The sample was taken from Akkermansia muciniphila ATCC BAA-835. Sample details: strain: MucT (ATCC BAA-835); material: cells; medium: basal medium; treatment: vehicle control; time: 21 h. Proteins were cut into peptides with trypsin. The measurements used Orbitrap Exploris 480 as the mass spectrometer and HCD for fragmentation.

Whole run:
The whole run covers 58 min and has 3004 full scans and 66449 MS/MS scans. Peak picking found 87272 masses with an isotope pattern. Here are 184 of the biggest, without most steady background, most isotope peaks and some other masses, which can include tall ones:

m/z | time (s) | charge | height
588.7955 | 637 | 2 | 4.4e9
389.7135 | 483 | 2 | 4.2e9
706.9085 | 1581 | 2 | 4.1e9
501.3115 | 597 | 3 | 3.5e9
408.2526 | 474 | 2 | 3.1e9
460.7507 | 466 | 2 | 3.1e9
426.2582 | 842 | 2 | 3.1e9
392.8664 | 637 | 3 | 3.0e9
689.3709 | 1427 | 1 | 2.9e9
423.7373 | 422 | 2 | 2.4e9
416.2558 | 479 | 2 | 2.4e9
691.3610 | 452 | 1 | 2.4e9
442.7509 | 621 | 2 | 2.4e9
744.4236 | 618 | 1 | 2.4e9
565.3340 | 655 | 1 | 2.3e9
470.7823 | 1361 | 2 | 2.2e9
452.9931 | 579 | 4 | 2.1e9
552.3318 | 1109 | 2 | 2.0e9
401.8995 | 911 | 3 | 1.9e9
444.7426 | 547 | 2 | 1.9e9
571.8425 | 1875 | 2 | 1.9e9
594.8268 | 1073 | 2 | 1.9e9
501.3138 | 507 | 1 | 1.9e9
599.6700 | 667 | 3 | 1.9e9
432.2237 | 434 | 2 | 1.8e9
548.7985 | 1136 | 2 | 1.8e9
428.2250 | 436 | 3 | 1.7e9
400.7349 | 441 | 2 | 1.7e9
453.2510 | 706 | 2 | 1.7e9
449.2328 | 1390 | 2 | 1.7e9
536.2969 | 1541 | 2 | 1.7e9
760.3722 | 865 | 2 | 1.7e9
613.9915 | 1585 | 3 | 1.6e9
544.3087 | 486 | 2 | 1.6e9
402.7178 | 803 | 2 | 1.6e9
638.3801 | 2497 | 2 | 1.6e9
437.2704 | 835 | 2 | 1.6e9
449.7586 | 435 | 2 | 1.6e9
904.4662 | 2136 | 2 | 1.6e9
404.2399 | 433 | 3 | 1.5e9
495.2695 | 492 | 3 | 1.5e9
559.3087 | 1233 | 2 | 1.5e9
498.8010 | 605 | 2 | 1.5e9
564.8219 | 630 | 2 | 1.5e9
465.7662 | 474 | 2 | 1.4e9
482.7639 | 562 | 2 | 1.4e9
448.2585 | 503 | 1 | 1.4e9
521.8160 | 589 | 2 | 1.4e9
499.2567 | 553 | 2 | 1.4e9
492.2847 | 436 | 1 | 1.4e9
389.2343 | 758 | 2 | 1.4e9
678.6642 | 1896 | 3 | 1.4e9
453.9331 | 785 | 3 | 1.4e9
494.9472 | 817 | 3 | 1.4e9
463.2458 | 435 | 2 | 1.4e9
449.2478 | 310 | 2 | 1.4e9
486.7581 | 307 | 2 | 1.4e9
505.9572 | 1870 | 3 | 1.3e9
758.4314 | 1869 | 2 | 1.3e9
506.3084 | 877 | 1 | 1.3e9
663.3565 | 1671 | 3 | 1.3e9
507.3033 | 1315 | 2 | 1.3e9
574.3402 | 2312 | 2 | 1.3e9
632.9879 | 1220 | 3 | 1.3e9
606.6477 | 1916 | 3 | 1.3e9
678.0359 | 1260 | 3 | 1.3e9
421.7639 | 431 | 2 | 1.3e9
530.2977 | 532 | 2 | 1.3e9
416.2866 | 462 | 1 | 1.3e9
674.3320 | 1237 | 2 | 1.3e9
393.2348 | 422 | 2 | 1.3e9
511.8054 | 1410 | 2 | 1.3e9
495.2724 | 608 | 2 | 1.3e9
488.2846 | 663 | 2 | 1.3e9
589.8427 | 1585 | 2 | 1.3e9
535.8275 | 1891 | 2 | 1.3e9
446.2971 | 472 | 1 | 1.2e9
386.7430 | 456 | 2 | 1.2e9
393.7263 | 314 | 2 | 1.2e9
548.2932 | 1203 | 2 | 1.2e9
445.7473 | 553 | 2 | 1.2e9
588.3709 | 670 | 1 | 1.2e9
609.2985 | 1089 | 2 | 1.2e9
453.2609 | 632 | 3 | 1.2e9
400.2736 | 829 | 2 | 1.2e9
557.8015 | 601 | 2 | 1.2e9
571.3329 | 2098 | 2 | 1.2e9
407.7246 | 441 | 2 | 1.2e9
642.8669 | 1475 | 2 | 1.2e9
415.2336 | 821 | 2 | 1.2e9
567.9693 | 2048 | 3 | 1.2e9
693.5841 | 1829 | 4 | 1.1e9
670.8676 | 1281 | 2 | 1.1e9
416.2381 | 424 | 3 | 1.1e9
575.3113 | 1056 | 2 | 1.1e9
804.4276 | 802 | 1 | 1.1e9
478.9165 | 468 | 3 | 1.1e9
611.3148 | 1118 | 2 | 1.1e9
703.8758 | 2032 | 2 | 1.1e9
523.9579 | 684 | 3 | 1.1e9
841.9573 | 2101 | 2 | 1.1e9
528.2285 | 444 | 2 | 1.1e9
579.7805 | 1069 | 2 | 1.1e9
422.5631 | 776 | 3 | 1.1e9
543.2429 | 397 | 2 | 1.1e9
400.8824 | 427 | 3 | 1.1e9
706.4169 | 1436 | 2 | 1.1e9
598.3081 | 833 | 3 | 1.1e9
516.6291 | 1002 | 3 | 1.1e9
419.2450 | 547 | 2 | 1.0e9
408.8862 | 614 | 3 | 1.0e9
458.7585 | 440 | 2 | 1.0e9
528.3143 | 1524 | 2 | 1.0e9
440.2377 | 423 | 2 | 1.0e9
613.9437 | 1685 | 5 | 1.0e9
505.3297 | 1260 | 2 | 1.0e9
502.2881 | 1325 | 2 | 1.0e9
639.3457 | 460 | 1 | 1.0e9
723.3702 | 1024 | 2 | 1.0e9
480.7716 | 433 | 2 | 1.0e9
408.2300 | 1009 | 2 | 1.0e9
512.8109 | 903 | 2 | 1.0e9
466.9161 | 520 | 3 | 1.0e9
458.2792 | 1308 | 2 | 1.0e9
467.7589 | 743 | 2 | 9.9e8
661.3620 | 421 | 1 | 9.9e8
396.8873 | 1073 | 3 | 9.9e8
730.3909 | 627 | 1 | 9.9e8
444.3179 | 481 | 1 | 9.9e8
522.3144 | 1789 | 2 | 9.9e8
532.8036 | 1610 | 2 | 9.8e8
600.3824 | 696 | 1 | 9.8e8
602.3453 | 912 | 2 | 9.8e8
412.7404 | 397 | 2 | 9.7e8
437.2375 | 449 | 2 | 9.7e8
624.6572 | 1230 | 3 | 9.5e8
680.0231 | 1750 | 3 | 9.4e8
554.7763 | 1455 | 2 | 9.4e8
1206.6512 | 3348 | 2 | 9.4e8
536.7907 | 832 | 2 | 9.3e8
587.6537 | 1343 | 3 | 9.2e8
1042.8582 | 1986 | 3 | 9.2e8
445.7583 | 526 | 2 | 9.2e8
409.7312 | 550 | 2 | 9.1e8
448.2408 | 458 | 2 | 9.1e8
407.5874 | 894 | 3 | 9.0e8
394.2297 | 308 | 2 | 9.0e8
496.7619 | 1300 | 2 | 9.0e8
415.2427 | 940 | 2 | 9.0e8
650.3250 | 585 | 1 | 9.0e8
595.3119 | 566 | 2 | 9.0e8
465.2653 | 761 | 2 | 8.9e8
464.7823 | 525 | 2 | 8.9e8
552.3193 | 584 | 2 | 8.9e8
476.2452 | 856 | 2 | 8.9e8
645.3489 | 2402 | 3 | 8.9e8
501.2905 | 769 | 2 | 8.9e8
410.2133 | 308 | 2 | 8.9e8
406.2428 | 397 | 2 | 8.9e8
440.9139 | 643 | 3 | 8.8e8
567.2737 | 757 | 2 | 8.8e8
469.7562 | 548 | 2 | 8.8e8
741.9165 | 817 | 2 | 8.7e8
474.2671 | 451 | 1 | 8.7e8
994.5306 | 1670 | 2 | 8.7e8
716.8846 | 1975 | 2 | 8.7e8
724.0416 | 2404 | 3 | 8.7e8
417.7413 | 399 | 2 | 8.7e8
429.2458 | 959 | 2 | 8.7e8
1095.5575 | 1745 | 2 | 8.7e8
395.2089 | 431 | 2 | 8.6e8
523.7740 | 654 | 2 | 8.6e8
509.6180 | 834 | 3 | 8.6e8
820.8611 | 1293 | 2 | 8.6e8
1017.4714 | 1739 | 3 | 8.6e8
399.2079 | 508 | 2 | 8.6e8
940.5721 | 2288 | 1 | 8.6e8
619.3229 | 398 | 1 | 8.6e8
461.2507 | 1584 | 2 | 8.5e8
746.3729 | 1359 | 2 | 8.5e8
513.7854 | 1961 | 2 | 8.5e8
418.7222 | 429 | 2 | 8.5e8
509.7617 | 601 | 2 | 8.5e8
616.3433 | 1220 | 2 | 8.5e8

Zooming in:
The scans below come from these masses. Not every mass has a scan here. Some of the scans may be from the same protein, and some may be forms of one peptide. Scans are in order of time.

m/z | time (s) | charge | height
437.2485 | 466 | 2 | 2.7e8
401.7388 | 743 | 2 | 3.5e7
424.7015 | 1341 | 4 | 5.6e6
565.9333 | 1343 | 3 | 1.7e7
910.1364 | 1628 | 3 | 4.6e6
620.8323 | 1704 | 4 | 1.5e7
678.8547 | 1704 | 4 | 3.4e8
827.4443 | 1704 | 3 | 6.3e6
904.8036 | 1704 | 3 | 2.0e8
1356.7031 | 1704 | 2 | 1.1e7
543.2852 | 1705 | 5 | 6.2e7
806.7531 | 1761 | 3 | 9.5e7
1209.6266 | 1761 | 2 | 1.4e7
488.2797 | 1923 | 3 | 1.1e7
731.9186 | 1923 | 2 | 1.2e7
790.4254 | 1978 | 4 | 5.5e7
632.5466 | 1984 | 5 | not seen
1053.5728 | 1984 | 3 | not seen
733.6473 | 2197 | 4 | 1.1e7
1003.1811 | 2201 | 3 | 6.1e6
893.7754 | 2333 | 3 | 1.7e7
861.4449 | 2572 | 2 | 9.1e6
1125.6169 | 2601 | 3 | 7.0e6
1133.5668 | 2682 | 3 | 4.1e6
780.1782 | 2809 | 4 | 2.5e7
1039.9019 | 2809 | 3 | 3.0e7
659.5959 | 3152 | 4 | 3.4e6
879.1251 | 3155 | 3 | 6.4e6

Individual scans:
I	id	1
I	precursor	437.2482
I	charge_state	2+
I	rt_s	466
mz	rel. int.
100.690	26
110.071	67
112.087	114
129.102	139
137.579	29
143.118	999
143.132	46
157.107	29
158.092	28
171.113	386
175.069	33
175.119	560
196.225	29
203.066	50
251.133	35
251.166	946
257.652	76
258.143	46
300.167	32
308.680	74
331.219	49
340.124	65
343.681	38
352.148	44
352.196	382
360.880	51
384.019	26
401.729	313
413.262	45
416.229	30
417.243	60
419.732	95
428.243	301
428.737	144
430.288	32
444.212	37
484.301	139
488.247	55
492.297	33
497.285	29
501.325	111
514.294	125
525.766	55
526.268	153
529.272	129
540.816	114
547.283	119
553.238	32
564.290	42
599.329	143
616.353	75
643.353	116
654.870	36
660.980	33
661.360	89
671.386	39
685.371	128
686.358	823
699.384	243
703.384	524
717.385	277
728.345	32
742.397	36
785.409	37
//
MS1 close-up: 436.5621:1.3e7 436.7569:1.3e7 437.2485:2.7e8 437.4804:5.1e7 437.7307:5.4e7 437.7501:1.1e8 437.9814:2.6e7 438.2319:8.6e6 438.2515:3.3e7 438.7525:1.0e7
Matched peaks:
  175.119 y1 +R
  331.219 y2 +R
  430.288 y3 +V
  501.325 y4 +A
  251.166 y4++
  616.353 y5 +D
  308.680 y5++
  703.384 y6 +S
  352.196 y6++
  401.729 y7++ +V
  171.113 b2 +AV
  258.143 b3 +S
  444.212 b5 +DA
  699.384 b7 +VR
  157.107 y1-H2O
  158.092 y1-NH3
  413.262 y3-NH3
  484.301 y4-NH3
  599.329 y5-NH3
  300.167 y5-NH3++
  685.371 y6-H2O
  686.358 y6-NH3
  343.681 y6-NH3++
  143.118 a2
  671.386 a7
  428.243 precursor-H2O++
  428.737 precursor-NH3++
  203.066 internal SD
  112.087 Imm-R-NH3
Best candidate: AVSDAVRR [0.99]
From: Chaperone protein ClpB (clpB, B2UQD4)

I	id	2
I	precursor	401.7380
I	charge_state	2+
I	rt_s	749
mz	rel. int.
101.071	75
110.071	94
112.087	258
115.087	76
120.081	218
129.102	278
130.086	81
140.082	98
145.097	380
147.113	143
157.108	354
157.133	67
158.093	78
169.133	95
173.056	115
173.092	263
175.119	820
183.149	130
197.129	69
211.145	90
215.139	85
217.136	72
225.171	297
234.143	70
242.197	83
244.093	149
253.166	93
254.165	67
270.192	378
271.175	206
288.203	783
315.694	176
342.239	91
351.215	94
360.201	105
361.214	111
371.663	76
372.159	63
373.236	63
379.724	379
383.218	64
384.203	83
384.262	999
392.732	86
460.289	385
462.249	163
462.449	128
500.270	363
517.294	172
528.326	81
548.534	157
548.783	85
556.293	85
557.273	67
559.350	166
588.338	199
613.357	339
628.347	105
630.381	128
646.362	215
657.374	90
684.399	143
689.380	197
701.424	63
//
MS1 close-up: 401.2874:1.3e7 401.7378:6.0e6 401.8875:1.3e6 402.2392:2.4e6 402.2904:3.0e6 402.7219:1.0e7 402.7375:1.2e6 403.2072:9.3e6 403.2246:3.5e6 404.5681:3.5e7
Matched peaks:
  147.113 y1 +K
  517.294 y4 +QEL
  588.338 y5 +A
  689.380 y6 +T
  215.139 b2 +LT
  129.102 y1-H2O
  130.086 y1-NH3
  500.270 y4-NH3
  197.129 b2-H2O
  392.732 precursor-H2O++
  101.071 Imm-Q
Best candidate: LTAQELK [0.70]
From: Chaperone protein ClpB (clpB, B2UQD4), if the peptide is right

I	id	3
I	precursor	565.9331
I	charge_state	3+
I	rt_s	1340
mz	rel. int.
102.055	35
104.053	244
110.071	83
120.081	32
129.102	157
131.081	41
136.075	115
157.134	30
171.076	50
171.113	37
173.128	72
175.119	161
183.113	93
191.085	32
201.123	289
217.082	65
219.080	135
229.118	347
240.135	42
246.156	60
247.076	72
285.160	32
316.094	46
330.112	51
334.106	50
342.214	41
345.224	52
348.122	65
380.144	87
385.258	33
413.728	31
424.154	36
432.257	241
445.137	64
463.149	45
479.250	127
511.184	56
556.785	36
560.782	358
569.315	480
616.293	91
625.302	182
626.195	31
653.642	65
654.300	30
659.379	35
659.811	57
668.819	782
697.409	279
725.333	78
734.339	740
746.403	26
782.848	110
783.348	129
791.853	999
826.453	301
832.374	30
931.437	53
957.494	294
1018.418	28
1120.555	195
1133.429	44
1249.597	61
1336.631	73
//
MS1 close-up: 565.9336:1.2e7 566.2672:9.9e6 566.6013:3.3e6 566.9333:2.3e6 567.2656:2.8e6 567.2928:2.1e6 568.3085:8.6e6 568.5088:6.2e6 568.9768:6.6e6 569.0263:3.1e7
Matched peaks:
  175.119 y1 +R
  246.156 y2 +A
  345.224 y3 +V
  432.257 y4 +S
  569.315 y5 +H
  285.160 y5++
  697.409 y6 +K
  826.453 y7 +E
  413.728 y7++
  957.494 y8 +M
  479.250 y8++
  1120.555 y9 +Y
  560.782 y9++
  1249.597 y10 +E
  625.302 y10++
  1336.631 y11 +S
  668.819 y11++
  734.339 y12++ +M
  791.853 y13++ +D
  229.118 b2 +ID
  616.293 y10-H2O++
  659.811 y11-H2O++
  725.333 y12-H2O++
  782.848 y13-H2O++
  201.123 a2
  171.113 internal VA
  191.085 internal MS-CO
  217.082 internal SE
  219.080 internal MS
  247.076 internal DM
  316.094 internal DMS-H2O
  330.112 internal MSE-H2O
  334.106 internal DMS
  348.122 internal MSE
  380.144 internal SEY
  424.154 internal EYM
  463.149 internal DMSE
  511.184 internal MSEY
  102.055 Imm-E
  104.053 Imm-M
  110.071 Imm-H
  136.075 Imm-Y
  783.348 y13-H2O++ isotope
Best candidate: IDMSEYMEKHSVAR [0.99]
From: Chaperone protein ClpB (clpB, B2UQD4)

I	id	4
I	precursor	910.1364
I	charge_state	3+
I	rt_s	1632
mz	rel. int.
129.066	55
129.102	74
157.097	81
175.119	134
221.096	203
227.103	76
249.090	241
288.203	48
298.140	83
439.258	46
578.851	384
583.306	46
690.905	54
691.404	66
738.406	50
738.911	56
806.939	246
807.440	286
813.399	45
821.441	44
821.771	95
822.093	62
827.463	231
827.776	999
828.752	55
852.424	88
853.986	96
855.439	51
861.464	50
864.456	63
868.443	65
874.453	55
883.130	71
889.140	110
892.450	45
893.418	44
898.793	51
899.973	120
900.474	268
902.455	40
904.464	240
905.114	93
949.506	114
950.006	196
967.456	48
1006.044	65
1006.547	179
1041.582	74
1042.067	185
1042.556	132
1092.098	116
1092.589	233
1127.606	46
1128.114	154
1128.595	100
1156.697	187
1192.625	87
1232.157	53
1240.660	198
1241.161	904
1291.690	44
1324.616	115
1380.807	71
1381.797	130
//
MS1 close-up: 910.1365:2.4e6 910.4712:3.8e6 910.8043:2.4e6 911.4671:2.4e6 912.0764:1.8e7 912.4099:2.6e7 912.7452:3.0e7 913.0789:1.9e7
Matched peaks:
  175.119 y1 +R
  1156.697 y10
  578.851 y10++
  738.406 y13++ +GFD
  806.939 y14++ +H
  864.456 y15++ +D
  899.973 y16++ +A
  949.506 y17++ +V
  1006.044 y18++ +L
  1092.098 y20++ +TA
  1127.606 y21++ +A
  1240.660 y23++ +PE
  249.090 b2 +M[Oxidation]T
  855.439 y15-H2O++
  1232.157 y23-NH3++
  221.096 a2
  904.464 precursor-NH3+++
  298.140 internal PEA
  583.306 internal PEATAL
  738.911 y13++ isotope
  807.440 y14++ isotope
  950.006 y17++ isotope
Best candidate: M[Oxidation]TPEATALVADHGFDPVYGARPLKR [0.99]
From: Chaperone protein ClpB (clpB, B2UQD4)

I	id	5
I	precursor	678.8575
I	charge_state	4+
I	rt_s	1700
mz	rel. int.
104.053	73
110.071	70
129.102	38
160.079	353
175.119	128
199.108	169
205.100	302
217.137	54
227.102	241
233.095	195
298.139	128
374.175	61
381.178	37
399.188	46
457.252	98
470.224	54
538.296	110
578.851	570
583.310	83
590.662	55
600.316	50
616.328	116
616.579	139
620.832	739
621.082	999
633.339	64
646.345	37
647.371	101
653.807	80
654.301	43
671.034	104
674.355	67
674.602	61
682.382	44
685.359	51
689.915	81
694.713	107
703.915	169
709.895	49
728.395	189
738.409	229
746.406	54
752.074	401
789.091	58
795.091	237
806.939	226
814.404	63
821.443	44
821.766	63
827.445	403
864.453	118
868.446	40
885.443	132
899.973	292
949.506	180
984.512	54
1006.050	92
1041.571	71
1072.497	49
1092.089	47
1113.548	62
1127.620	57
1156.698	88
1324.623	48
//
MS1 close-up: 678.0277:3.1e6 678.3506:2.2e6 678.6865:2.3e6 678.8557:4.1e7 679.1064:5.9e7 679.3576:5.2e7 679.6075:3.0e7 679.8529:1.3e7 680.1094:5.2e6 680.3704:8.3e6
Relative to scan 4, the neutral mass is about 15.99 Da lighter. Recurring here: scan 4's y10++, y13++, y14++, y15++, y16++, y17++, y18++ and y20++.
Matched peaks:
  175.119 y1 +R
  1156.698 y10
  578.851 y10++
  709.895 y12++ +FD
  738.409 y13++ +G
  806.939 y14++ +H
  538.296 y14+++
  864.453 y15++ +D
  899.973 y16++ +A
  600.316 y16+++
  949.506 y17++ +V
  633.339 y17+++
  1006.050 y18++ +L
  671.034 y18+++
  1041.571 y19++ +A
  694.713 y19+++
  1092.089 y20++ +T
  728.395 y20+++
  752.074 y21+++ +A
  795.091 y22+++ +E
  827.445 y23+++ +P
  620.832 y23++++
  233.095 b2 +MT
  205.100 a2
  674.355 precursor-H2O++++
  674.602 precursor-NH3++++
  199.108 internal TP
  227.102 internal PE
  298.139 internal PEA
  399.188 internal TPEA
  470.224 internal PEATA
  583.310 internal PEATAL
  104.053 Imm-M
  110.071 Imm-H
  621.082 y23++++ isotope
Best candidate: MTPEATALVADHGFDPVYGARPLKR [0.99]
From: Chaperone protein ClpB (clpB, B2UQD4)
Probable co-eluting peptide: LMEVAELDPQGR/2 at m/z 679.34, with b3 374.175, y4 457.252, y6 685.359, y7 814.404, y8 885.443, y9 984.512, y10 1113.548

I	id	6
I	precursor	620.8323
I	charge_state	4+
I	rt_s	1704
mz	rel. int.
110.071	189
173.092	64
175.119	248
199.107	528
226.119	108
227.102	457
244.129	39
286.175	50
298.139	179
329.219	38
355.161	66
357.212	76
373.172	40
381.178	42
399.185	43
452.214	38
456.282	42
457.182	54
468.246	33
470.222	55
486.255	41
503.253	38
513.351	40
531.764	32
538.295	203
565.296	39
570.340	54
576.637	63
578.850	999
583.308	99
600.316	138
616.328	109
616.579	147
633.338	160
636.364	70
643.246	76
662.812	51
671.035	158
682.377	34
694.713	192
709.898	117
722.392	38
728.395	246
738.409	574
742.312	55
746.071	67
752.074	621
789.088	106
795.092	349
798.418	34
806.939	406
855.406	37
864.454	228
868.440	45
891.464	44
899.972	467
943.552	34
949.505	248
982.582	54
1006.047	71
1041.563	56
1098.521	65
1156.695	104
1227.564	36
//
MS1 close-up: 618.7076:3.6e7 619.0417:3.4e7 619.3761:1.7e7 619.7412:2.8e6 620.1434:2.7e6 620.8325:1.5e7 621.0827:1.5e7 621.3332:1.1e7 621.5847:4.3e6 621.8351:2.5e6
Against scan 5, this peptide measures about 232.10 Da lighter. The two peak together, so the shorter may have broken off the longer in the ion source. Recurring here: scan 5's y17+++, y18++, y18+++, y19++, y19+++, y20+++, y21+++ and y22+++.
Matched peaks:
  175.119 y1 +R
  513.351 y4 +PLK
  1156.695 y10
  578.850 y10++
  636.364 y11++ +D
  709.898 y12++ +F
  738.409 y13++ +G
  806.939 y14++ +H
  538.295 y14+++
  864.454 y15++ +D
  576.637 y15+++
  899.972 y16++ +A
  600.316 y16+++
  949.505 y17++ +V
  633.338 y17+++
  1006.047 y18++ +L
  671.035 y18+++
  1041.563 y19++ +A
  694.713 y19+++
  728.395 y20+++ +T
  752.074 y21+++ +A
  795.092 y22+++ +E
  227.102 b2 +PE
  298.139 b3 +A
  399.185 b4 +T
  470.222 b5 +A
  583.308 b6 +L
  682.377 b7 +V
  868.440 b9 +AD
  503.253 b10++ +H
  531.764 b11++ +G
  662.812 b13++ +FD
  943.552 y8-NH3
  570.340 y10-NH3++
  798.418 y14-NH3++
  891.464 y16-NH3++
  381.178 b4-H2O
  452.214 b5-H2O
  565.296 b6-H2O
  199.107 a2
  616.328 precursor-H2O++++
  616.579 precursor-NH3++++
  173.092 internal AT
  226.119 internal ATA-H2O
  244.129 internal ATA
  286.175 internal TAL
  357.212 internal ATAL
  373.172 internal EATA
  457.182 internal DHGF
  110.071 Imm-H
Best candidate: PEATALVADHGFDPVYGARPLKR [0.99]
From: Chaperone protein ClpB (clpB, B2UQD4)

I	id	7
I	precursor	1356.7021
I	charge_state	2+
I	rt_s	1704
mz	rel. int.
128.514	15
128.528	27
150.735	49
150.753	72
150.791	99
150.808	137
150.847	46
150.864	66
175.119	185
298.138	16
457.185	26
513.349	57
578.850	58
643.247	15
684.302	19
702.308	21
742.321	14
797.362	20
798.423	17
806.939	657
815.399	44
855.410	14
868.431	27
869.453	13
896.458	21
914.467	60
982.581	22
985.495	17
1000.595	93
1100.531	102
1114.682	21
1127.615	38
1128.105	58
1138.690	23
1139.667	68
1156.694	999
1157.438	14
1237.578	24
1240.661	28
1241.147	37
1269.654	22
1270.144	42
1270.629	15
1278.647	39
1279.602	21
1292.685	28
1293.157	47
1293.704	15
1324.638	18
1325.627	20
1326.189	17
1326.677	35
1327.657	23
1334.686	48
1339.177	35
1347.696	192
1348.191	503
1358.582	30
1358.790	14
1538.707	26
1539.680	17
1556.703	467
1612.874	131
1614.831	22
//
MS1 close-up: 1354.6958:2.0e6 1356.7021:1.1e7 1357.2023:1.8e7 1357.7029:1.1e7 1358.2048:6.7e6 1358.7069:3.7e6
Same neutral mass as scan 5, at another charge and at about the same time. The peaks in common include scan 5's y1, y10 and y14++.
Matched peaks:
  175.119 y1 +R
  513.349 y4 +PLK
  1156.694 y10
  1612.874 y14
  806.939 y14++
  1127.615 y21++
  1240.661 y23++ +PE
  702.308 b7
  815.399 b8 +L
  914.467 b9 +V
  985.495 b10 +A
  1100.531 b11 +D
  1237.578 b12 +H
  1556.703 b15 +GFD
  1269.654 b24++
  1139.667 y10-NH3
  798.423 y14-NH3++
  684.302 b7-H2O
  896.458 b9-H2O
  1538.707 b15-H2O
  1347.696 precursor-H2O++
  1348.191 precursor-NH3++
  298.138 internal PEA
  457.185 internal DHGF
Best candidate: MTPEATALVADHGFDPVYGARPLKR [0.90]
From: Chaperone protein ClpB (clpB, B2UQD4)

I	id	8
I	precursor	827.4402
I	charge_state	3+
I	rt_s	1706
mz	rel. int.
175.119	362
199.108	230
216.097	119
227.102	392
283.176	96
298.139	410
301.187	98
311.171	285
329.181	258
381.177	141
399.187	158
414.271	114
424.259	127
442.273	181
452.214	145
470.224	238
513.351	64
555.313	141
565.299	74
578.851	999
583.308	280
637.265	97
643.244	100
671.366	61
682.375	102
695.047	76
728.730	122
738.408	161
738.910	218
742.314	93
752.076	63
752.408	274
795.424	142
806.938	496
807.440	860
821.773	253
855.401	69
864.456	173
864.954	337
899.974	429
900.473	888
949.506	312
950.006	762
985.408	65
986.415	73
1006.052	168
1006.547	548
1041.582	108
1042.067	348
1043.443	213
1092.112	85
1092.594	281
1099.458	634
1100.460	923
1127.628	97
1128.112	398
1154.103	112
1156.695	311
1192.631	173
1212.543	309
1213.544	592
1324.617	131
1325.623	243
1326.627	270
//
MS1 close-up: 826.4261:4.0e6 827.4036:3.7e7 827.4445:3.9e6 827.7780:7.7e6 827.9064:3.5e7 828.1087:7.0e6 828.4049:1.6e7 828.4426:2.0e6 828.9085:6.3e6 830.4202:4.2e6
The same neutral mass as scan 6, at another charge and at about the same time. Recurring here: scan 6's y10++, y13++, y14++, y15++, y16++, y17++, y18++ and y21+++.
Matched peaks:
  175.119 y1 +R
  513.351 y4 +PLK
  1156.695 y10
  578.851 y10++
  738.408 y13++ +GFD
  806.938 y14++ +H
  864.456 y15++ +D
  899.974 y16++ +A
  949.506 y17++ +V
  1006.052 y18++ +L
  752.076 y21+++ +ATA
  227.102 b2 +PE
  298.139 b3 +A
  399.187 b4 +T
  470.224 b5 +A
  583.308 b6 +L
  682.375 b7 +V
  1324.617 b13
  381.177 b4-H2O
  452.214 b5-H2O
  565.299 b6-H2O
  199.108 a2
  555.313 a6
  738.910 y13++ isotope
  807.440 y14++ isotope
  864.954 y15++ isotope
  900.473 y16++ isotope
Best candidate: PEATALVADHGFDPVYGARPLKR [0.99]
From: Chaperone protein ClpB (clpB, B2UQD4)

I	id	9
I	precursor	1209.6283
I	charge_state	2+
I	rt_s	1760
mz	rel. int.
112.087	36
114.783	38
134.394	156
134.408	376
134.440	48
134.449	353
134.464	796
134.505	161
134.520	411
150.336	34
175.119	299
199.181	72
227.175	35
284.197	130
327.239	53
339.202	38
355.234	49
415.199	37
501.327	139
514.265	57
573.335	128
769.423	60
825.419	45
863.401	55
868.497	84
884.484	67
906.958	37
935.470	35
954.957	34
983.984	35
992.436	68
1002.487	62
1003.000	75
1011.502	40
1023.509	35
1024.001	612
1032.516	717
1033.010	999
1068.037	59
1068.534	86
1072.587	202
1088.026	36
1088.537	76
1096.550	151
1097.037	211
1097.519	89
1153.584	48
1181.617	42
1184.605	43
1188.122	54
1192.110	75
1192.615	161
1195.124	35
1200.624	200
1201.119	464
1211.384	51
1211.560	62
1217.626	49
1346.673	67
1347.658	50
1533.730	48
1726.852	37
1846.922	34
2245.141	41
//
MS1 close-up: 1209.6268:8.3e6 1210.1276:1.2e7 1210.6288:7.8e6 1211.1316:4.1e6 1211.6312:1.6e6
Matched peaks:
  175.119 y1 +R
  501.327 y4 +AVR
  1072.587 y10
  825.419 y15++
  906.958 y16++ +Y
  935.470 y17++ +G
  983.984 y18++ +P
  1032.516 y19++ +P
  1068.037 y20++ +A
  1096.550 y21++ +G
  227.175 b2 +LI
  284.197 b3 +G
  355.234 b4 +A
  769.423 b8
  868.497 b9 +V
  1217.626 b12 +GYE
  1346.673 b13 +E
  1184.605 y11-NH3
  1533.730 y14-NH3
  1023.509 y19-H2O++
  1024.001 y19-NH3++
  1088.026 y21-NH3++
  199.181 a2
  327.239 a4
  1200.624 precursor-H2O++
  1201.119 precursor-NH3++
  339.202 internal IGAP
  415.199 internal PPGY
  514.265 internal PPGYV
  112.087 Imm-R-NH3
  1033.010 y19++ isotope
  1068.534 y20++ isotope
  1088.537 y21-NH3++ isotope
Best candidate: LIGAPPGYVGYEEGGQLSEAVRR [0.99]
From: Chaperone protein ClpB (clpB, B2UQD4)

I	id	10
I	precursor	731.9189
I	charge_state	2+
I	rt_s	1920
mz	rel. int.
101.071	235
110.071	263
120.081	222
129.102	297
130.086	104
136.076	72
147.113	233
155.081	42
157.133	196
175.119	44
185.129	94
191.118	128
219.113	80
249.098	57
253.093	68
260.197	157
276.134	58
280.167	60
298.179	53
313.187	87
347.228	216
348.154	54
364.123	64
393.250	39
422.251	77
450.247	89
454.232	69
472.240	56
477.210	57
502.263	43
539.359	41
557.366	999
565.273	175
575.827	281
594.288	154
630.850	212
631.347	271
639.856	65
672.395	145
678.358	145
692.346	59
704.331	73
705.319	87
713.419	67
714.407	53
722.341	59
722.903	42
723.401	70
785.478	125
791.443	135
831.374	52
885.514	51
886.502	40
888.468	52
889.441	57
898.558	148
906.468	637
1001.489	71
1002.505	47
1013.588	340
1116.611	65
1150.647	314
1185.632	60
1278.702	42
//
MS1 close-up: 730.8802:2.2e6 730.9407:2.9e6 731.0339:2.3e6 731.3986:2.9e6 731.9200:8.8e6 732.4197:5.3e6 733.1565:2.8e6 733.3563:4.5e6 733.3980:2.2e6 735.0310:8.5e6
Matched peaks:
  147.113 y1 +K
  260.197 y2 +L
  347.228 y3 +S
  557.366 y5 +PL
  672.395 y6 +D
  785.478 y7 +L
  898.558 y8 +L
  1013.588 y9 +D
  1150.647 y10 +H
  575.827 y10++
  1278.702 y11 +Q
  639.856 y11++
  185.129 b2 +AI
  313.187 b3 +Q
  450.247 b4 +H
  565.273 b5 +D
  678.358 b6 +L
  791.443 b7 +L
  906.468 b8 +D
  502.263 b9++ +P
  1116.611 b10 +L
  129.102 y1-H2O
  130.086 y1-NH3
  539.359 y5-H2O
  630.850 y11-H2O++
  631.347 y11-NH3++
  889.441 b8-NH3
  1185.632 b11-H2O
  157.133 a2
  422.251 a4
  723.401 precursor-NH3++
  253.093 internal HD
  101.071 Imm-Q
  110.071 Imm-H
Best candidate: AIQHDLLDPLSLK [0.99]
From: Chaperone protein ClpB (clpB, B2UQD4)

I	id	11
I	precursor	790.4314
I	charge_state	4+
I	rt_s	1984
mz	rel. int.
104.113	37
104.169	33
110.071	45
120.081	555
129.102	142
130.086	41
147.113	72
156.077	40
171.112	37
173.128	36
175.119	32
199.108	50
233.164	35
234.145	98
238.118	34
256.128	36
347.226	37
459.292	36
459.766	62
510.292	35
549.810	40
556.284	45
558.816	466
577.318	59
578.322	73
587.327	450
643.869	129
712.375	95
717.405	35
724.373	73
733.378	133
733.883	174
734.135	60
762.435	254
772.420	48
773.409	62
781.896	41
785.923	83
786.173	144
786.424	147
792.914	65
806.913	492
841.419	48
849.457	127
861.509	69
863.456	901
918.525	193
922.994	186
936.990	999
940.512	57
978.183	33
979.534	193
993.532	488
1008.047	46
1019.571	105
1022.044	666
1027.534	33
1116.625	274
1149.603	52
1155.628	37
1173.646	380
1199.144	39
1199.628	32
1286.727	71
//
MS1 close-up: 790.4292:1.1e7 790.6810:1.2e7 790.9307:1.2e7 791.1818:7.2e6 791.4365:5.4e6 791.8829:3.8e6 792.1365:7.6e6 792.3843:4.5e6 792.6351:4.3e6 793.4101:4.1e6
Matched peaks:
  147.113 y1 +K
  234.145 y2 +S
  347.226 y3 +L
  577.318 y5 +TE
  762.435 y7 +GK
  861.509 y8 +V
  918.525 y9 +G
  459.766 y9++
  1019.571 y10 +T
  510.292 y10++
  1116.625 y11 +P
  558.816 y11++
  1173.646 y12 +G
  587.327 y12++
  1286.727 y13 +L
  643.869 y13++
  717.405 y14++ +F
  712.375 b7
  841.419 b8 +E
  556.284 b10++ +NR
  733.378 b14++
  806.913 b15++ +F
  863.456 b16++ +L
  936.990 b17++ +F
  993.532 b18++ +L
  1022.044 b19++ +G
  1149.603 b22++ +PTG
  1199.144 b23++ +V
  129.102 y1-H2O
  130.086 y1-NH3
  549.810 y11-H2O++
  1155.628 y12-H2O
  578.322 y12-H2O++
  724.373 b14-H2O++
  785.923 precursor-H2O++++
  786.173 precursor-NH3++++
  171.112 internal GL
  199.108 internal PT
  238.118 internal GPT-H2O
  256.128 internal GPT
  120.081 Imm-F
  733.883 b14++ isotope
  786.424 precursor-NH3++++ isotope
Best candidate: ARAGLQDENRPIGSFLFLGPTGVGKTELSK [0.99]
From: Chaperone protein ClpB (clpB, B2UQD4)

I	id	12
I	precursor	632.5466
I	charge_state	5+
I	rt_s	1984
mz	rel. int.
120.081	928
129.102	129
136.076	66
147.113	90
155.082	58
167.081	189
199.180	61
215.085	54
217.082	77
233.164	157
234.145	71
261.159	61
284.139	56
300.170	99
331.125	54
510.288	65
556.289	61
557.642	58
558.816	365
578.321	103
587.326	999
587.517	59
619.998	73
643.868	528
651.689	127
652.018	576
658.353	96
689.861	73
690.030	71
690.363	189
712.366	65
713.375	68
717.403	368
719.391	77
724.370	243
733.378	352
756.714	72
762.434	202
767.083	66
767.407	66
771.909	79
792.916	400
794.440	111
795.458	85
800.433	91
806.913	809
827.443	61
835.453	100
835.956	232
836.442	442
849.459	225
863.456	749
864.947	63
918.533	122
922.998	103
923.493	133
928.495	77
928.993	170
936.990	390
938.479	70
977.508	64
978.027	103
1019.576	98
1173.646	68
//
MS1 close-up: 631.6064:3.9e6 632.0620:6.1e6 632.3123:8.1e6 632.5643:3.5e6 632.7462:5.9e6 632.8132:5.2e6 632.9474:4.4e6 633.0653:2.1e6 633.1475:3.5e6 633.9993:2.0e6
The same neutral mass as scan 11, at another charge and at about the same time. Shared peaks include scan 11's y7, y10, y10++, y11++, y12, y12++, y13++ and y14++.
Matched peaks:
  147.113 y1 +K
  234.145 y2 +S
  762.434 y7
  1019.576 y10 +TGV
  510.288 y10++
  558.816 y11++ +P
  1173.646 y12 +G
  587.326 y12++
  643.868 y13++ +L
  717.403 y14++ +F
  712.366 b7
  689.861 b13++
  733.378 b14++ +S
  806.913 b15++ +F
  863.456 b16++ +L
  936.990 b17++ +F
  129.102 y1-H2O
  578.321 y12-H2O++
  724.370 b14-H2O++
  155.082 internal GP
  233.164 internal FL-CO
  261.159 internal FL
  120.081 Imm-F
Best candidate: ARAGLQDENRPIGSFLFLGPTGVGKTELSK [0.90]
From: Chaperone protein ClpB (clpB, B2UQD4)

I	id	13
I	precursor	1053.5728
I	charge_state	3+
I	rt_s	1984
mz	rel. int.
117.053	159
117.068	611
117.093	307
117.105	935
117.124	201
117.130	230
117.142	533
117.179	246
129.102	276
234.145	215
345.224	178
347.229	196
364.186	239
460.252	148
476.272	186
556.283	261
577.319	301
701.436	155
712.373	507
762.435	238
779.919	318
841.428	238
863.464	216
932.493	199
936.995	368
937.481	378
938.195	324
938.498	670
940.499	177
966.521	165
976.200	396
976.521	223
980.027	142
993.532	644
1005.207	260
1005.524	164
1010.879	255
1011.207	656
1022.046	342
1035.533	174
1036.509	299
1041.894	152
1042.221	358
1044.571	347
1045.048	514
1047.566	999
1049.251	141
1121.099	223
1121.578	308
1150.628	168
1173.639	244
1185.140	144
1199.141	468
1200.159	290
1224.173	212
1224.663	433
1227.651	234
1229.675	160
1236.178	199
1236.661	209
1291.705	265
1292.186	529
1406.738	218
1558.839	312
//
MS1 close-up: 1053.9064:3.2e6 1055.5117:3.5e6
Same neutral mass as scan 12, at another charge and at about the same time. The peaks in common include that scan's b7, b16++, b17++, y2, y7 and y12.
Matched peaks:
  234.145 y2 +SK
  347.229 y3 +L
  476.272 y4 +E
  577.319 y5 +T
  762.435 y7 +GK
  1173.639 y12
  1224.173 y23++
  712.373 b7
  841.428 b8 +E
  556.283 b10++ +NR
  863.464 b16++
  936.995 b17++ +F
  993.532 b18++ +L
  1022.046 b19++ +G
  1121.099 b21++ +PT
  1199.141 b23++ +GV
  1227.651 b24++ +G
  1291.705 b25++ +K
  1406.738 b27++ +TE
  129.102 y1-H2O
  1150.628 y22-H2O++
  1047.566 precursor-H2O+++
Best candidate: ARAGLQDENRPIGSFLFLGPTGVGKTELSK [0.90]
From: Chaperone protein ClpB (clpB, B2UQD4)

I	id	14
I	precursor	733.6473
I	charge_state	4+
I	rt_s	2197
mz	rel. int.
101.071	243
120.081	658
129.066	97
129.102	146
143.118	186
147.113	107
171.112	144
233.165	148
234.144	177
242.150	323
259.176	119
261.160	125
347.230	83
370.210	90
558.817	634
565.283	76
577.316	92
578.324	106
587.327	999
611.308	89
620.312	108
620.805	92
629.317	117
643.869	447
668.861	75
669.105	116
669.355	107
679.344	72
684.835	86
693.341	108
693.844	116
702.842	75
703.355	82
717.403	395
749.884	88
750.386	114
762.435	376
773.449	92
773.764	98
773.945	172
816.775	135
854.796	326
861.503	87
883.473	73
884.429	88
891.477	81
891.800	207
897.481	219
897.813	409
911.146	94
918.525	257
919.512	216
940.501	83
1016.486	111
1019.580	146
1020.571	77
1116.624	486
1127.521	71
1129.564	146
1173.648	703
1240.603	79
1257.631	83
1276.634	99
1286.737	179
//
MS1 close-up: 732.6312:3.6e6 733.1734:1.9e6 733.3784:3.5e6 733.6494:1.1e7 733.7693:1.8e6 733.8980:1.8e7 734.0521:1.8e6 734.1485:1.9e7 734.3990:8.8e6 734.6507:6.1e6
Compared with scan 11, this peptide measures about 227.14 Da lighter. Shared peaks include that scan's y10, y11, y11++, y12, y12++, y13, y13++ and y14++. Shifted by that mass, divided by the ion's charge: that scan's b15++ to 693.341 (b13++ here), b16++ to 749.884 (b14++ here).
Matched peaks:
  147.113 y1 +K
  234.144 y2 +S
  347.230 y3 +L
  577.316 y5 +TE
  762.435 y7 +GK
  861.503 y8 +V
  918.525 y9 +G
  1019.580 y10 +T
  1116.624 y11 +P
  558.817 y11++
  1173.648 y12 +G
  587.327 y12++
  1286.737 y13 +L
  643.869 y13++
  717.403 y14++ +F
  773.945 y15++ +L
  919.512 y18++ +GSF
  854.796 y24+++
  897.481 y25+++ +Q
  129.066 b2 +AG
  242.150 b3 +L
  370.210 b4 +Q
  884.429 b8
  693.341 b13++
  749.884 b14++ +L
  129.102 y1-H2O
  578.324 y12-H2O++
  684.835 b13-NH3++
  101.071 a2
  143.118 internal GL-CO
  171.112 internal GL
  233.165 internal FL-CO
  261.160 internal FL
  120.081 Imm-F
  693.844 b13++ isotope
  750.386 b14++ isotope
  897.813 y25+++ isotope
Best candidate: AGLQDENRPIGSFLFLGPTGVGKTELSK [0.99]
From: Chaperone protein ClpB (clpB, B2UQD4)

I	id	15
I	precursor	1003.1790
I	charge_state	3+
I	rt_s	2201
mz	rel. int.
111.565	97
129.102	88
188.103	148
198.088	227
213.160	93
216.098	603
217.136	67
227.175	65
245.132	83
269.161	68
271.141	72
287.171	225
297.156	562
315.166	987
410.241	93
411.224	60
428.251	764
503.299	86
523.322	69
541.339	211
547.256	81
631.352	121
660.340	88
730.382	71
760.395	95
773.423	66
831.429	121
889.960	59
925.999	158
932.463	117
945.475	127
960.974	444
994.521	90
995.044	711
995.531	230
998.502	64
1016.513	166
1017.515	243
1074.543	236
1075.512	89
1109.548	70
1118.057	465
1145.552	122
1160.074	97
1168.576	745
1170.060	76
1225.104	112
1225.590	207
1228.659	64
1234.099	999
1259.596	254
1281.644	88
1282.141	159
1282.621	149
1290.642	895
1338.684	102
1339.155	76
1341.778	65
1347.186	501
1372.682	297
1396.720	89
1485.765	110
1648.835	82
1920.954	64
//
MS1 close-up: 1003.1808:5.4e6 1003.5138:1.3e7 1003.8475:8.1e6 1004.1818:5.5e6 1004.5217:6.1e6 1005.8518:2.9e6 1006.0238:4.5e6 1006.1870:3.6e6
Matched peaks:
  503.299 y4
  631.352 y5 +Q
  760.395 y6 +E
  831.429 y7 +A
  945.475 y8 +N
  1016.513 y9 +A
  1145.552 y10 +E
  1259.596 y11 +N
  1372.682 y12 +L
  1485.765 y13 +I
  1648.835 y14 +Y
  932.463 y16++ +SQ
  1920.954 y17 +G
  960.974 y17++
  1017.515 y18++ +I
  1074.543 y19++ +N
  1118.057 y20++ +S
  1168.576 y21++ +T
  1234.099 y22++ +M
  1290.642 y23++ +I
  1347.186 y24++ +I
  1396.720 y25++ +V
  216.098 b2 +NT
  315.166 b3 +V
  428.251 b4 +I
  541.339 b5 +I
  773.423 b7 +MT
  129.102 y1-H2O
  998.502 y9-H2O
  1109.548 y20-NH3++
  1160.074 y21-NH3++
  1225.104 y22-H2O++
  1225.590 y22-NH3++
  1281.644 y23-H2O++
  198.088 b2-H2O
  297.156 b3-H2O
  410.241 b4-H2O
  411.224 b4-NH3
  523.322 b5-H2O
  188.103 a2
  287.171 a3
  213.160 internal VI
  217.136 internal IM-CO
  227.175 internal II
  245.132 internal IM
  1282.141 y23-H2O++ isotope
Best candidate: NTVIIMTSNIGSQYILNEANAEQREAK [0.99]
From: Chaperone protein ClpB (clpB, B2UQD4)

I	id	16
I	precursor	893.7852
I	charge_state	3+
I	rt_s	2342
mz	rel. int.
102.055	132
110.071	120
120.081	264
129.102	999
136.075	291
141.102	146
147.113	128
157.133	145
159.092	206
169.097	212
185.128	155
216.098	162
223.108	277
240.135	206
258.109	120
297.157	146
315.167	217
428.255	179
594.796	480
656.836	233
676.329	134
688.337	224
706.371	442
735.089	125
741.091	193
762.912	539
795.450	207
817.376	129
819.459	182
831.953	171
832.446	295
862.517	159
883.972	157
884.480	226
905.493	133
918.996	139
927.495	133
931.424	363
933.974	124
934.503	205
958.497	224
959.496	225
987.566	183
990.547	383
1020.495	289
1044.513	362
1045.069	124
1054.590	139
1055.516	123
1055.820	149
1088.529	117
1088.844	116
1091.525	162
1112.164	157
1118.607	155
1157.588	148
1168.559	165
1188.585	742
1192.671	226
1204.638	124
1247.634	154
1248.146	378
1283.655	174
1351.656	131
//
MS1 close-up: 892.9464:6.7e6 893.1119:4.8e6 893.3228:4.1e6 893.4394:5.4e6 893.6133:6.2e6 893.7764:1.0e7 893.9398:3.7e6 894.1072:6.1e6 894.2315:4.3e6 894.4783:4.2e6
Against scan 15, this peptide measures about 328.18 Da lighter. The peaks in common include scan 15's b2, b3 and b4. Shifted by that mass: scan 15's y9 to 688.337 (y6 here), y10 to 817.376 (y7 here), y11 to 931.424 (y8 here), y12 to 1044.513 (y9 here), y13 to 1157.588 (y10 here).
Matched peaks:
  688.337 y6
  817.376 y7 +E
  931.424 y8 +N
  1044.513 y9 +L
  1157.588 y10 +I
  216.098 b2 +NT
  315.167 b3 +V
  428.255 b4 +I
  297.157 b3-H2O
  102.055 Imm-E
  136.075 Imm-Y
Best candidate: NTVIIMTSNIGSQYILNEANAEQR [0.90]
From: Chaperone protein ClpB (clpB, B2UQD4)

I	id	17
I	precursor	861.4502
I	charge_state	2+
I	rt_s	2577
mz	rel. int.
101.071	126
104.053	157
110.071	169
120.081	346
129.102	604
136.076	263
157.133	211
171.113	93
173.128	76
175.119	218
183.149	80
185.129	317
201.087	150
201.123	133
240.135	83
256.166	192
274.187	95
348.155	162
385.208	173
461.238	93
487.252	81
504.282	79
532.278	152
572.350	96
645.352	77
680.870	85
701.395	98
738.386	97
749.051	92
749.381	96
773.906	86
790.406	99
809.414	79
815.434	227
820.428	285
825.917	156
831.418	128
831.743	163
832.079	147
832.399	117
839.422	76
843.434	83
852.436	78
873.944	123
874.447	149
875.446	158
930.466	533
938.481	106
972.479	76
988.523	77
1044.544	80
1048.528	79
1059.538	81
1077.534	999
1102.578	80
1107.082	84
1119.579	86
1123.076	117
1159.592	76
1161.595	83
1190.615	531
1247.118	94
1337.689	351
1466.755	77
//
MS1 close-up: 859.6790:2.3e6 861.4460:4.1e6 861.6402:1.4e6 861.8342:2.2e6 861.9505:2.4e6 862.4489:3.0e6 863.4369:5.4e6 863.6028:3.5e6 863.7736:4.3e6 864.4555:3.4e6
Matched peaks:
  175.119 y1 +R
  274.187 y2 +V
  572.350 y5 +NAI
  701.395 y6 +E
  815.434 y7 +N
  930.466 y8 +D
  1077.534 y9 +F
  1190.615 y10 +L
  1337.689 y11 +F
  825.917 y14++ +LAE
  185.129 b2 +AL
  256.166 b3 +A
  385.208 b4 +E
  532.278 b5 +F
  645.352 b6 +L
  1059.538 y9-H2O
  157.133 a2
  504.282 a5
  852.436 precursor-H2O++
  201.087 internal AE
  348.155 internal AEF
  461.238 internal LAEF
  120.081 Imm-F
Best candidate: ALAEFLFDNENAIVR [0.99]
From: Chaperone protein ClpB (clpB, B2UQD4)

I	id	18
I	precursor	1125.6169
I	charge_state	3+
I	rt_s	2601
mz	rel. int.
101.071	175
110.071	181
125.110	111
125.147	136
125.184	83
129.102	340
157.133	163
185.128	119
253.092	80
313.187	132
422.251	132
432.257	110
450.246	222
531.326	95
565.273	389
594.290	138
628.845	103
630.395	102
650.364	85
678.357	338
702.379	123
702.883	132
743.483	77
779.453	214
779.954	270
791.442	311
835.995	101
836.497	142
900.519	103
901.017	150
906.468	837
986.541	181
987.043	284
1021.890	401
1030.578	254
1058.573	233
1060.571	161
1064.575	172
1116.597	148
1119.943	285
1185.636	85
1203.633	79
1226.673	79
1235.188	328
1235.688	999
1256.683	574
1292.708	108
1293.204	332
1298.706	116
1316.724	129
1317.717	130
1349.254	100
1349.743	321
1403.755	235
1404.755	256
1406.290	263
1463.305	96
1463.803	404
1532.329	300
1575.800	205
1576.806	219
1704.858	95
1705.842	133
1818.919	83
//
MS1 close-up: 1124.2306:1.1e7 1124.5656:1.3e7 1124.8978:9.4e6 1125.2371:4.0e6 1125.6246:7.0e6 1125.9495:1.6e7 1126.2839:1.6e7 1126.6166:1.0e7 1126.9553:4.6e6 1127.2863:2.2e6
Compared with scan 10, this peptide measures about 1912.01 Da heavier. Shared peaks include that scan's b2, b3, b4, b5, b6, b7, b8 and b10.
Matched peaks:
  432.257 y3 +REK
  531.326 y4 +V
  630.395 y5 +V
  743.483 y6 +I
  1256.683 y11
  628.845 y11++
  1403.755 y12 +F
  702.379 y12++
  1575.800 y14 +GD
  1704.858 y15 +E
  1235.188 y22++
  1292.708 y23++ +D
  1463.305 y26++ +DLL
  185.128 b2 +AI
  313.187 b3 +Q
  450.246 b4 +H
  565.273 b5 +D
  678.357 b6 +L
  791.442 b7 +L
  906.468 b8 +D
  1116.597 b10 +PL
  1203.633 b11 +S
  1316.724 b12 +L
  779.453 b14++ +KL
  835.995 b15++ +L
  900.519 b16++ +E
  986.541 b18++ +GD
  129.102 y1-H2O
  1226.673 y22-NH3++
  1185.636 b11-H2O
  1298.706 b12-H2O
  157.133 a2
  422.251 a4
  650.364 a6
  1119.943 precursor-NH3+++
  253.092 internal HD
  101.071 Imm-Q
  110.071 Imm-H
  702.883 y12++ isotope
  779.954 b14++ isotope
  836.497 b15++ isotope
  901.017 b16++ isotope
  987.043 b18++ isotope
  1317.717 b12 isotope
  1404.755 y12 isotope
  1576.806 y14 isotope
Best candidate: AIQHDLLDPLSLKLLEGDFPEGTEIVVREK [0.99]
From: Chaperone protein ClpB (clpB, B2UQD4)

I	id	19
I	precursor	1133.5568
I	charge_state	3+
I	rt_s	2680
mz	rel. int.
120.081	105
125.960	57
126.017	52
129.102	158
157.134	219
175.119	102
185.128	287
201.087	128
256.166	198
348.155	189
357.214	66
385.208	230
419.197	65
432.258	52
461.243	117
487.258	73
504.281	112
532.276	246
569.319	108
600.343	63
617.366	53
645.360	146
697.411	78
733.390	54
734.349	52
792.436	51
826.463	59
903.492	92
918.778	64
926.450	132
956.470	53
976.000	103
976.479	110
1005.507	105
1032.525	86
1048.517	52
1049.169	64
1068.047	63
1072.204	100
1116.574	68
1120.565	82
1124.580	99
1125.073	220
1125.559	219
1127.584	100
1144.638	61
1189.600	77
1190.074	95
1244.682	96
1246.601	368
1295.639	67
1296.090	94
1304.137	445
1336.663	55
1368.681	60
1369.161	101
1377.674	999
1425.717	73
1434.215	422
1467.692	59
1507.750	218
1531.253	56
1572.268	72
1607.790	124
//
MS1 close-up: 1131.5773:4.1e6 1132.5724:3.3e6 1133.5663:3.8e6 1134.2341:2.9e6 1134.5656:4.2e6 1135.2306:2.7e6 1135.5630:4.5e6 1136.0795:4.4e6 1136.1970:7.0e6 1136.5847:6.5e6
Against scan 17, the neutral mass is about 1676.76 Da heavier. Recurring here: scan 17's b2, b3, b4, b5, b6 and y1.
Matched peaks:
  175.119 y1 +R
  432.258 y4 +SVA
  569.319 y5 +H
  697.411 y6 +K
  826.463 y7 +E
  1120.565 y9 +YM
  1336.663 y11 +SE
  1467.692 y12 +M
  734.349 y12++
  926.450 y15++ +RID
  976.000 y16++ +V
  1032.525 y17++ +I
  1068.047 y18++ +A
  1125.073 y19++ +N
  1189.600 y20++ +E
  1246.601 y21++ +N
  1304.137 y22++ +D
  1377.674 y23++ +F
  1434.215 y24++ +L
  1507.750 y25++ +F
  1572.268 y26++ +E
  1607.790 y27++ +A
  185.128 b2 +AL
  256.166 b3 +A
  385.208 b4 +E
  532.276 b5 +F
  645.360 b6 +L
  792.436 b7 +F
  1116.574 y19-NH3++
  1295.639 y22-NH3++
  1368.681 y23-H2O++
  1369.161 y23-NH3++
  1425.717 y24-NH3++
  157.134 a2
  357.214 a4
  617.366 a6
  201.087 internal AE
  348.155 internal AEF
  461.243 internal LAEF
  120.081 Imm-F
Best candidate: ALAEFLFDNENAIVRIDMSEYMEKHSVAR [0.99]
From: Chaperone protein ClpB (clpB, B2UQD4)

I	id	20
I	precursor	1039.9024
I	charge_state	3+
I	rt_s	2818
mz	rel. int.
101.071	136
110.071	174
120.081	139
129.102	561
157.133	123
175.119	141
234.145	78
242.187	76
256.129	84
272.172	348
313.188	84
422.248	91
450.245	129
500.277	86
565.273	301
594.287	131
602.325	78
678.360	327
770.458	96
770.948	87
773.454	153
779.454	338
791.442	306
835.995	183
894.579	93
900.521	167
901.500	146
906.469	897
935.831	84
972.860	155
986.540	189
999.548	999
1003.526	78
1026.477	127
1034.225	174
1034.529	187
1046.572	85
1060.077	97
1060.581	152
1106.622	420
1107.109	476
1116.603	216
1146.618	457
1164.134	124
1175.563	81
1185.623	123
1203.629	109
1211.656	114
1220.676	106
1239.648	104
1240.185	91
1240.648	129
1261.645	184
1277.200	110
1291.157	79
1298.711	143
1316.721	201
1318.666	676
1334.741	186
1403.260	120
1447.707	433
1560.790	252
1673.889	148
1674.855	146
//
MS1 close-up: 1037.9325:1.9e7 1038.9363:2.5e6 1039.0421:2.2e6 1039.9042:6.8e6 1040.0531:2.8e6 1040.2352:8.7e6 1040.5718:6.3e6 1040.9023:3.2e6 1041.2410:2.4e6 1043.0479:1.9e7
Against scan 18, the neutral mass is about 257.14 Da lighter. The peaks in common include that scan's b8, b10, b11, b12, b14++, b15++, b16++ and b18++. Shifted by that mass, divided by the ion's charge: that scan's y3 to 175.119 (y1 here), y11 to 999.548 (y9 here), y11++ to 500.277 (y9++ here), y12 to 1146.618 (y10 here), y14 to 1318.666 (y12 here).
Matched peaks:
  175.119 y1 +R
  773.454 y7
  999.548 y9 +PE
  500.277 y9++
  1146.618 y10 +F
  1261.645 y11 +D
  1318.666 y12 +G
  1447.707 y13 +E
  1560.790 y14 +L
  1673.889 y15 +L
  901.500 y16++ +K
  1106.622 y20++
  1164.134 y21++ +D
  1220.676 y22++ +L
  1277.200 y23++ +L
  1334.741 y24++ +D
  1403.260 y25++ +H
  313.188 b3 +AIQ
  450.245 b4 +H
  565.273 b5 +D
  678.360 b6 +L
  791.442 b7 +L
  906.469 b8 +D
  1003.526 b9 +P
  1116.603 b10 +L
  1203.629 b11 +S
  602.325 b11++
  1316.721 b12 +L
  779.454 b14++ +KL
  835.995 b15++ +L
  900.521 b16++ +E
  986.540 b18++ +GD
  1060.077 b19++ +F
  1211.656 y22-H2O++
  1185.623 b11-H2O
  1298.711 b12-H2O
  770.458 b14-H2O++
  770.948 b14-NH3++
  157.133 a2
  422.248 a4
  1034.225 precursor-NH3+++
  242.187 internal LK
  101.071 Imm-Q
  110.071 Imm-H
  120.081 Imm-F
  1060.581 b19++ isotope
Best candidate: AIQHDLLDPLSLKLLEGDFPEGTEIVVR [0.99]
From: Chaperone protein ClpB (clpB, B2UQD4)

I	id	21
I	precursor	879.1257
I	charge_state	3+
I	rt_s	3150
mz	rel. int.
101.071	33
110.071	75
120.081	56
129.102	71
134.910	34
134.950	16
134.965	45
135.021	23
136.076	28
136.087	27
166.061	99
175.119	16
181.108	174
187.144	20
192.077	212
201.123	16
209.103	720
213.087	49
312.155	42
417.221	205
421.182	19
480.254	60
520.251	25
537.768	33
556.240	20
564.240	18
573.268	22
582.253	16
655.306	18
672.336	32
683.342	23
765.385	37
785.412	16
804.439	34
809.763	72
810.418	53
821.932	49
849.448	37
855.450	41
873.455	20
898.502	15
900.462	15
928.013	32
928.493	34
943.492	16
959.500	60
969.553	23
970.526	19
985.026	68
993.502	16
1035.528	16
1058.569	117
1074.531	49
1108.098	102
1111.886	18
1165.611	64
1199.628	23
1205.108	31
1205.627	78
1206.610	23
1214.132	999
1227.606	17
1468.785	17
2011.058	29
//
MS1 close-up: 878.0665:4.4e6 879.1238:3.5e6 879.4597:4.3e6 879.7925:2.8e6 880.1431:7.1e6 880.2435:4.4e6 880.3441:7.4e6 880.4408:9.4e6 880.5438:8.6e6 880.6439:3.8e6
Matched peaks:
  175.119 y1 +R
  417.221 y4 +GQG
  959.500 y9
  480.254 y9++
  1074.531 y10 +D
  537.768 y10++
  765.385 y14++
  821.932 y15++ +L
  928.013 y17++ +VL
  985.026 y18++ +N
  1058.569 y19++ +F
  1108.098 y20++ +V
  1165.611 y21++ +D
  1214.132 y22++ +P
  809.763 y22+++
  855.450 y23+++ +H
  209.103 b2 +AH
  421.182 b4 +PD
  520.251 b5 +V
  993.502 b9
  1205.627 y22-NH3++
  181.108 a2
  873.455 precursor-NH3+++
  213.087 internal PD
  312.155 internal PDV
  573.268 internal PDVFN
  672.336 internal PDVFNV
  101.071 Imm-Q
  110.071 Imm-H
  120.081 Imm-F
Best candidate: AHPDVFNVLLQVLDDGRITDGQGR [0.99]
From: Chaperone protein ClpB (clpB, B2UQD4)

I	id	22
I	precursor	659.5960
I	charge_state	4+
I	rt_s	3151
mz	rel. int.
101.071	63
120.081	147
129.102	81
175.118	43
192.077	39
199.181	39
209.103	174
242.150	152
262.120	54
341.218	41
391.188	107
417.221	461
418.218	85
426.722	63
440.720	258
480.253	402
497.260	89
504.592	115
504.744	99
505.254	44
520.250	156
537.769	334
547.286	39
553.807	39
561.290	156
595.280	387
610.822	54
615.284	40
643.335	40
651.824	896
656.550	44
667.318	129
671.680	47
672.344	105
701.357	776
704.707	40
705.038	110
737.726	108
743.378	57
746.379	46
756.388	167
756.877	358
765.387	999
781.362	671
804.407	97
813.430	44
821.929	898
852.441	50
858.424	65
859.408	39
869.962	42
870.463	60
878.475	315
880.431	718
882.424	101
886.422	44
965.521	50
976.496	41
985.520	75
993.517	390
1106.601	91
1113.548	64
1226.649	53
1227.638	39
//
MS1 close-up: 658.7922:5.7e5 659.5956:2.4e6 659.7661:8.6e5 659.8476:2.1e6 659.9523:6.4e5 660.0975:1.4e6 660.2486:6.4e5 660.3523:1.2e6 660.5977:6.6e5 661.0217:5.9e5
Same neutral mass as scan 21, at another charge and at about the same time. Recurring here: scan 21's b5, b9, y1, y4, y9++, y10++, y14++ and y15++.
Matched peaks:
  175.118 y1 +R
  417.221 y4 +GQG
  746.379 y7 +ITD
  480.253 y9++ +GR
  537.769 y10++ +D
  595.280 y11++ +D
  651.824 y12++ +L
  701.357 y13++ +V
  765.387 y14++ +Q
  821.929 y15++ +L
  878.475 y16++ +L
  209.103 b2 +AH
  520.250 b5 +PDV
  667.318 b6 +F
  781.362 b7 +N
  391.188 b7++
  880.431 b8 +V
  440.720 b8++
  993.517 b9 +L
  497.260 b9++
  1106.601 b10 +L
  553.807 b10++
  615.284 y6-H2O
  756.388 y14-H2O++
  756.877 y14-NH3++
  869.962 y16-NH3++
  976.496 b9-NH3
  852.441 a8
  965.521 a9
  242.150 internal LQ
  262.120 internal FN
  341.218 internal LQV
  101.071 Imm-Q
  120.081 Imm-F
  870.463 y16-NH3++ isotope
Best candidate: AHPDVFNVLLQVLDDGRITDGQGR [0.99]
From: Chaperone protein ClpB (clpB, B2UQD4)

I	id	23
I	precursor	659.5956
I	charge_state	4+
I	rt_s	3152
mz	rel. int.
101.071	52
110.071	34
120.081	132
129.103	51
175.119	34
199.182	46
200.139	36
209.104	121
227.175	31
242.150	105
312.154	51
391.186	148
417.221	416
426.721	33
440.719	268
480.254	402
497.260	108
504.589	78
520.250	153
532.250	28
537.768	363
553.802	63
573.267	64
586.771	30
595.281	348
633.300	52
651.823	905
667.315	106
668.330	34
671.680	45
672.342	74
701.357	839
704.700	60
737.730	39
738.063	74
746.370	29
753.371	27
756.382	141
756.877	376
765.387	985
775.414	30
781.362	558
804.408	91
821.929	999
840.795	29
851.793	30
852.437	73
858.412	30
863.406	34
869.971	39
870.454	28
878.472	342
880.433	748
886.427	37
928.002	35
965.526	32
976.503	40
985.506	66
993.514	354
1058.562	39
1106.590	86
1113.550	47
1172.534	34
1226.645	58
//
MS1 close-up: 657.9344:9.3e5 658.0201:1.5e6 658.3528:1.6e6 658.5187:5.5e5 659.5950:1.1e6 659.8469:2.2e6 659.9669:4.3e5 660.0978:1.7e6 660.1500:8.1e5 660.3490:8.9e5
Same precursor as scan 22 and at about the same time. Recurring here: scan 22's y9++, y10++, y11++, y12++, y13++, y14++, y15++ and y16++.
Matched peaks:
  175.119 y1 +R
  417.221 y4 +GQG
  532.250 y5 +D
  633.300 y6 +T
  480.254 y9++ +GRI
  537.768 y10++ +D
  595.281 y11++ +D
  651.823 y12++ +L
  701.357 y13++ +V
  765.387 y14++ +Q
  821.929 y15++ +L
  878.472 y16++ +L
  928.002 y17++ +V
  1058.562 y19++ +FN
  209.104 b2 +AH
  520.250 b5 +PDV
  667.315 b6 +F
  781.362 b7 +N
  391.186 b7++
  880.433 b8 +V
  440.719 b8++
  993.514 b9 +L
  497.260 b9++
  1106.590 b10 +L
  553.802 b10++
  1172.534 y11-NH3
  586.771 y11-NH3++
  756.382 y14-H2O++
  756.877 y14-NH3++
  863.406 b8-NH3
  753.371 a7
  852.437 a8
  965.526 a9
  199.182 internal LL-CO
  227.175 internal LL
  242.150 internal LQ
  312.154 internal PDV
  573.267 internal PDVFN
  101.071 Imm-Q
  110.071 Imm-H
  120.081 Imm-F
Best candidate: AHPDVFNVLLQVLDDGRITDGQGR [0.99]
From: Chaperone protein ClpB (clpB, B2UQD4)

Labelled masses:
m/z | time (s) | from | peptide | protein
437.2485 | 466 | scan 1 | AVSDAVRR | clpB
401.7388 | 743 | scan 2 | LTAQELK (uncertain) | clpB, if the peptide is right
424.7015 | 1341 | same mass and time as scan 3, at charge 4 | IDMSEYMEKHSVAR | clpB
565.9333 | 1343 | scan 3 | IDMSEYMEKHSVAR | clpB
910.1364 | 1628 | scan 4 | M[Oxidation]TPEATALVADHGFDPVYGARPLKR | clpB
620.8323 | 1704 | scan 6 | PEATALVADHGFDPVYGARPLKR | clpB
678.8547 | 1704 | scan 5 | MTPEATALVADHGFDPVYGARPLKR | clpB
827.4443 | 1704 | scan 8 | PEATALVADHGFDPVYGARPLKR | clpB
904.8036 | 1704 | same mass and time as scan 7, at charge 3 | MTPEATALVADHGFDPVYGARPLKR | clpB
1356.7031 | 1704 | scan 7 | MTPEATALVADHGFDPVYGARPLKR | clpB
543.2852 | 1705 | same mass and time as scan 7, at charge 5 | MTPEATALVADHGFDPVYGARPLKR | clpB
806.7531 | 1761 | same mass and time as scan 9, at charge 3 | LIGAPPGYVGYEEGGQLSEAVRR | clpB
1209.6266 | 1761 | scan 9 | LIGAPPGYVGYEEGGQLSEAVRR | clpB
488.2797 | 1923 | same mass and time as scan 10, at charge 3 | AIQHDLLDPLSLK | clpB
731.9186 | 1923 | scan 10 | AIQHDLLDPLSLK | clpB
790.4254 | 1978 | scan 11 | ARAGLQDENRPIGSFLFLGPTGVGKTELSK | clpB
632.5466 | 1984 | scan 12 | ARAGLQDENRPIGSFLFLGPTGVGKTELSK | clpB
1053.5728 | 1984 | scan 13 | ARAGLQDENRPIGSFLFLGPTGVGKTELSK | clpB
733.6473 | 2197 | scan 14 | AGLQDENRPIGSFLFLGPTGVGKTELSK | clpB
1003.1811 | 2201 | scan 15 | NTVIIMTSNIGSQYILNEANAEQREAK | clpB
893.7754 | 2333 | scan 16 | NTVIIMTSNIGSQYILNEANAEQR | clpB
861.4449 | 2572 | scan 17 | ALAEFLFDNENAIVR | clpB
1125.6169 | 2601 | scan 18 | AIQHDLLDPLSLKLLEGDFPEGTEIVVREK | clpB
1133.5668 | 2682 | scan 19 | ALAEFLFDNENAIVRIDMSEYMEKHSVAR | clpB
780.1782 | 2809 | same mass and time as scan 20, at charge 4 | AIQHDLLDPLSLKLLEGDFPEGTEIVVR | clpB
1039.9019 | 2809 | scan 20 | AIQHDLLDPLSLKLLEGDFPEGTEIVVR | clpB
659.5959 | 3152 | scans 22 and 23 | AHPDVFNVLLQVLDDGRITDGQGR | clpB
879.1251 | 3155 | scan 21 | AHPDVFNVLLQVLDDGRITDGQGR | clpB

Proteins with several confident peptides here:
- Scans 1, 3, 4, 5, 6, 7, 8, 9, 10, 11, 12, 13, 14, 15, 16, 17, 18, 19, 20, 21, 22 and 23: 15 peptides of Chaperone protein ClpB (clpB, B2UQD4). These scans cover residues 582-671, 685-708, 714-740 and 795-849 of its 860 residues. Scan 2 may belong here too.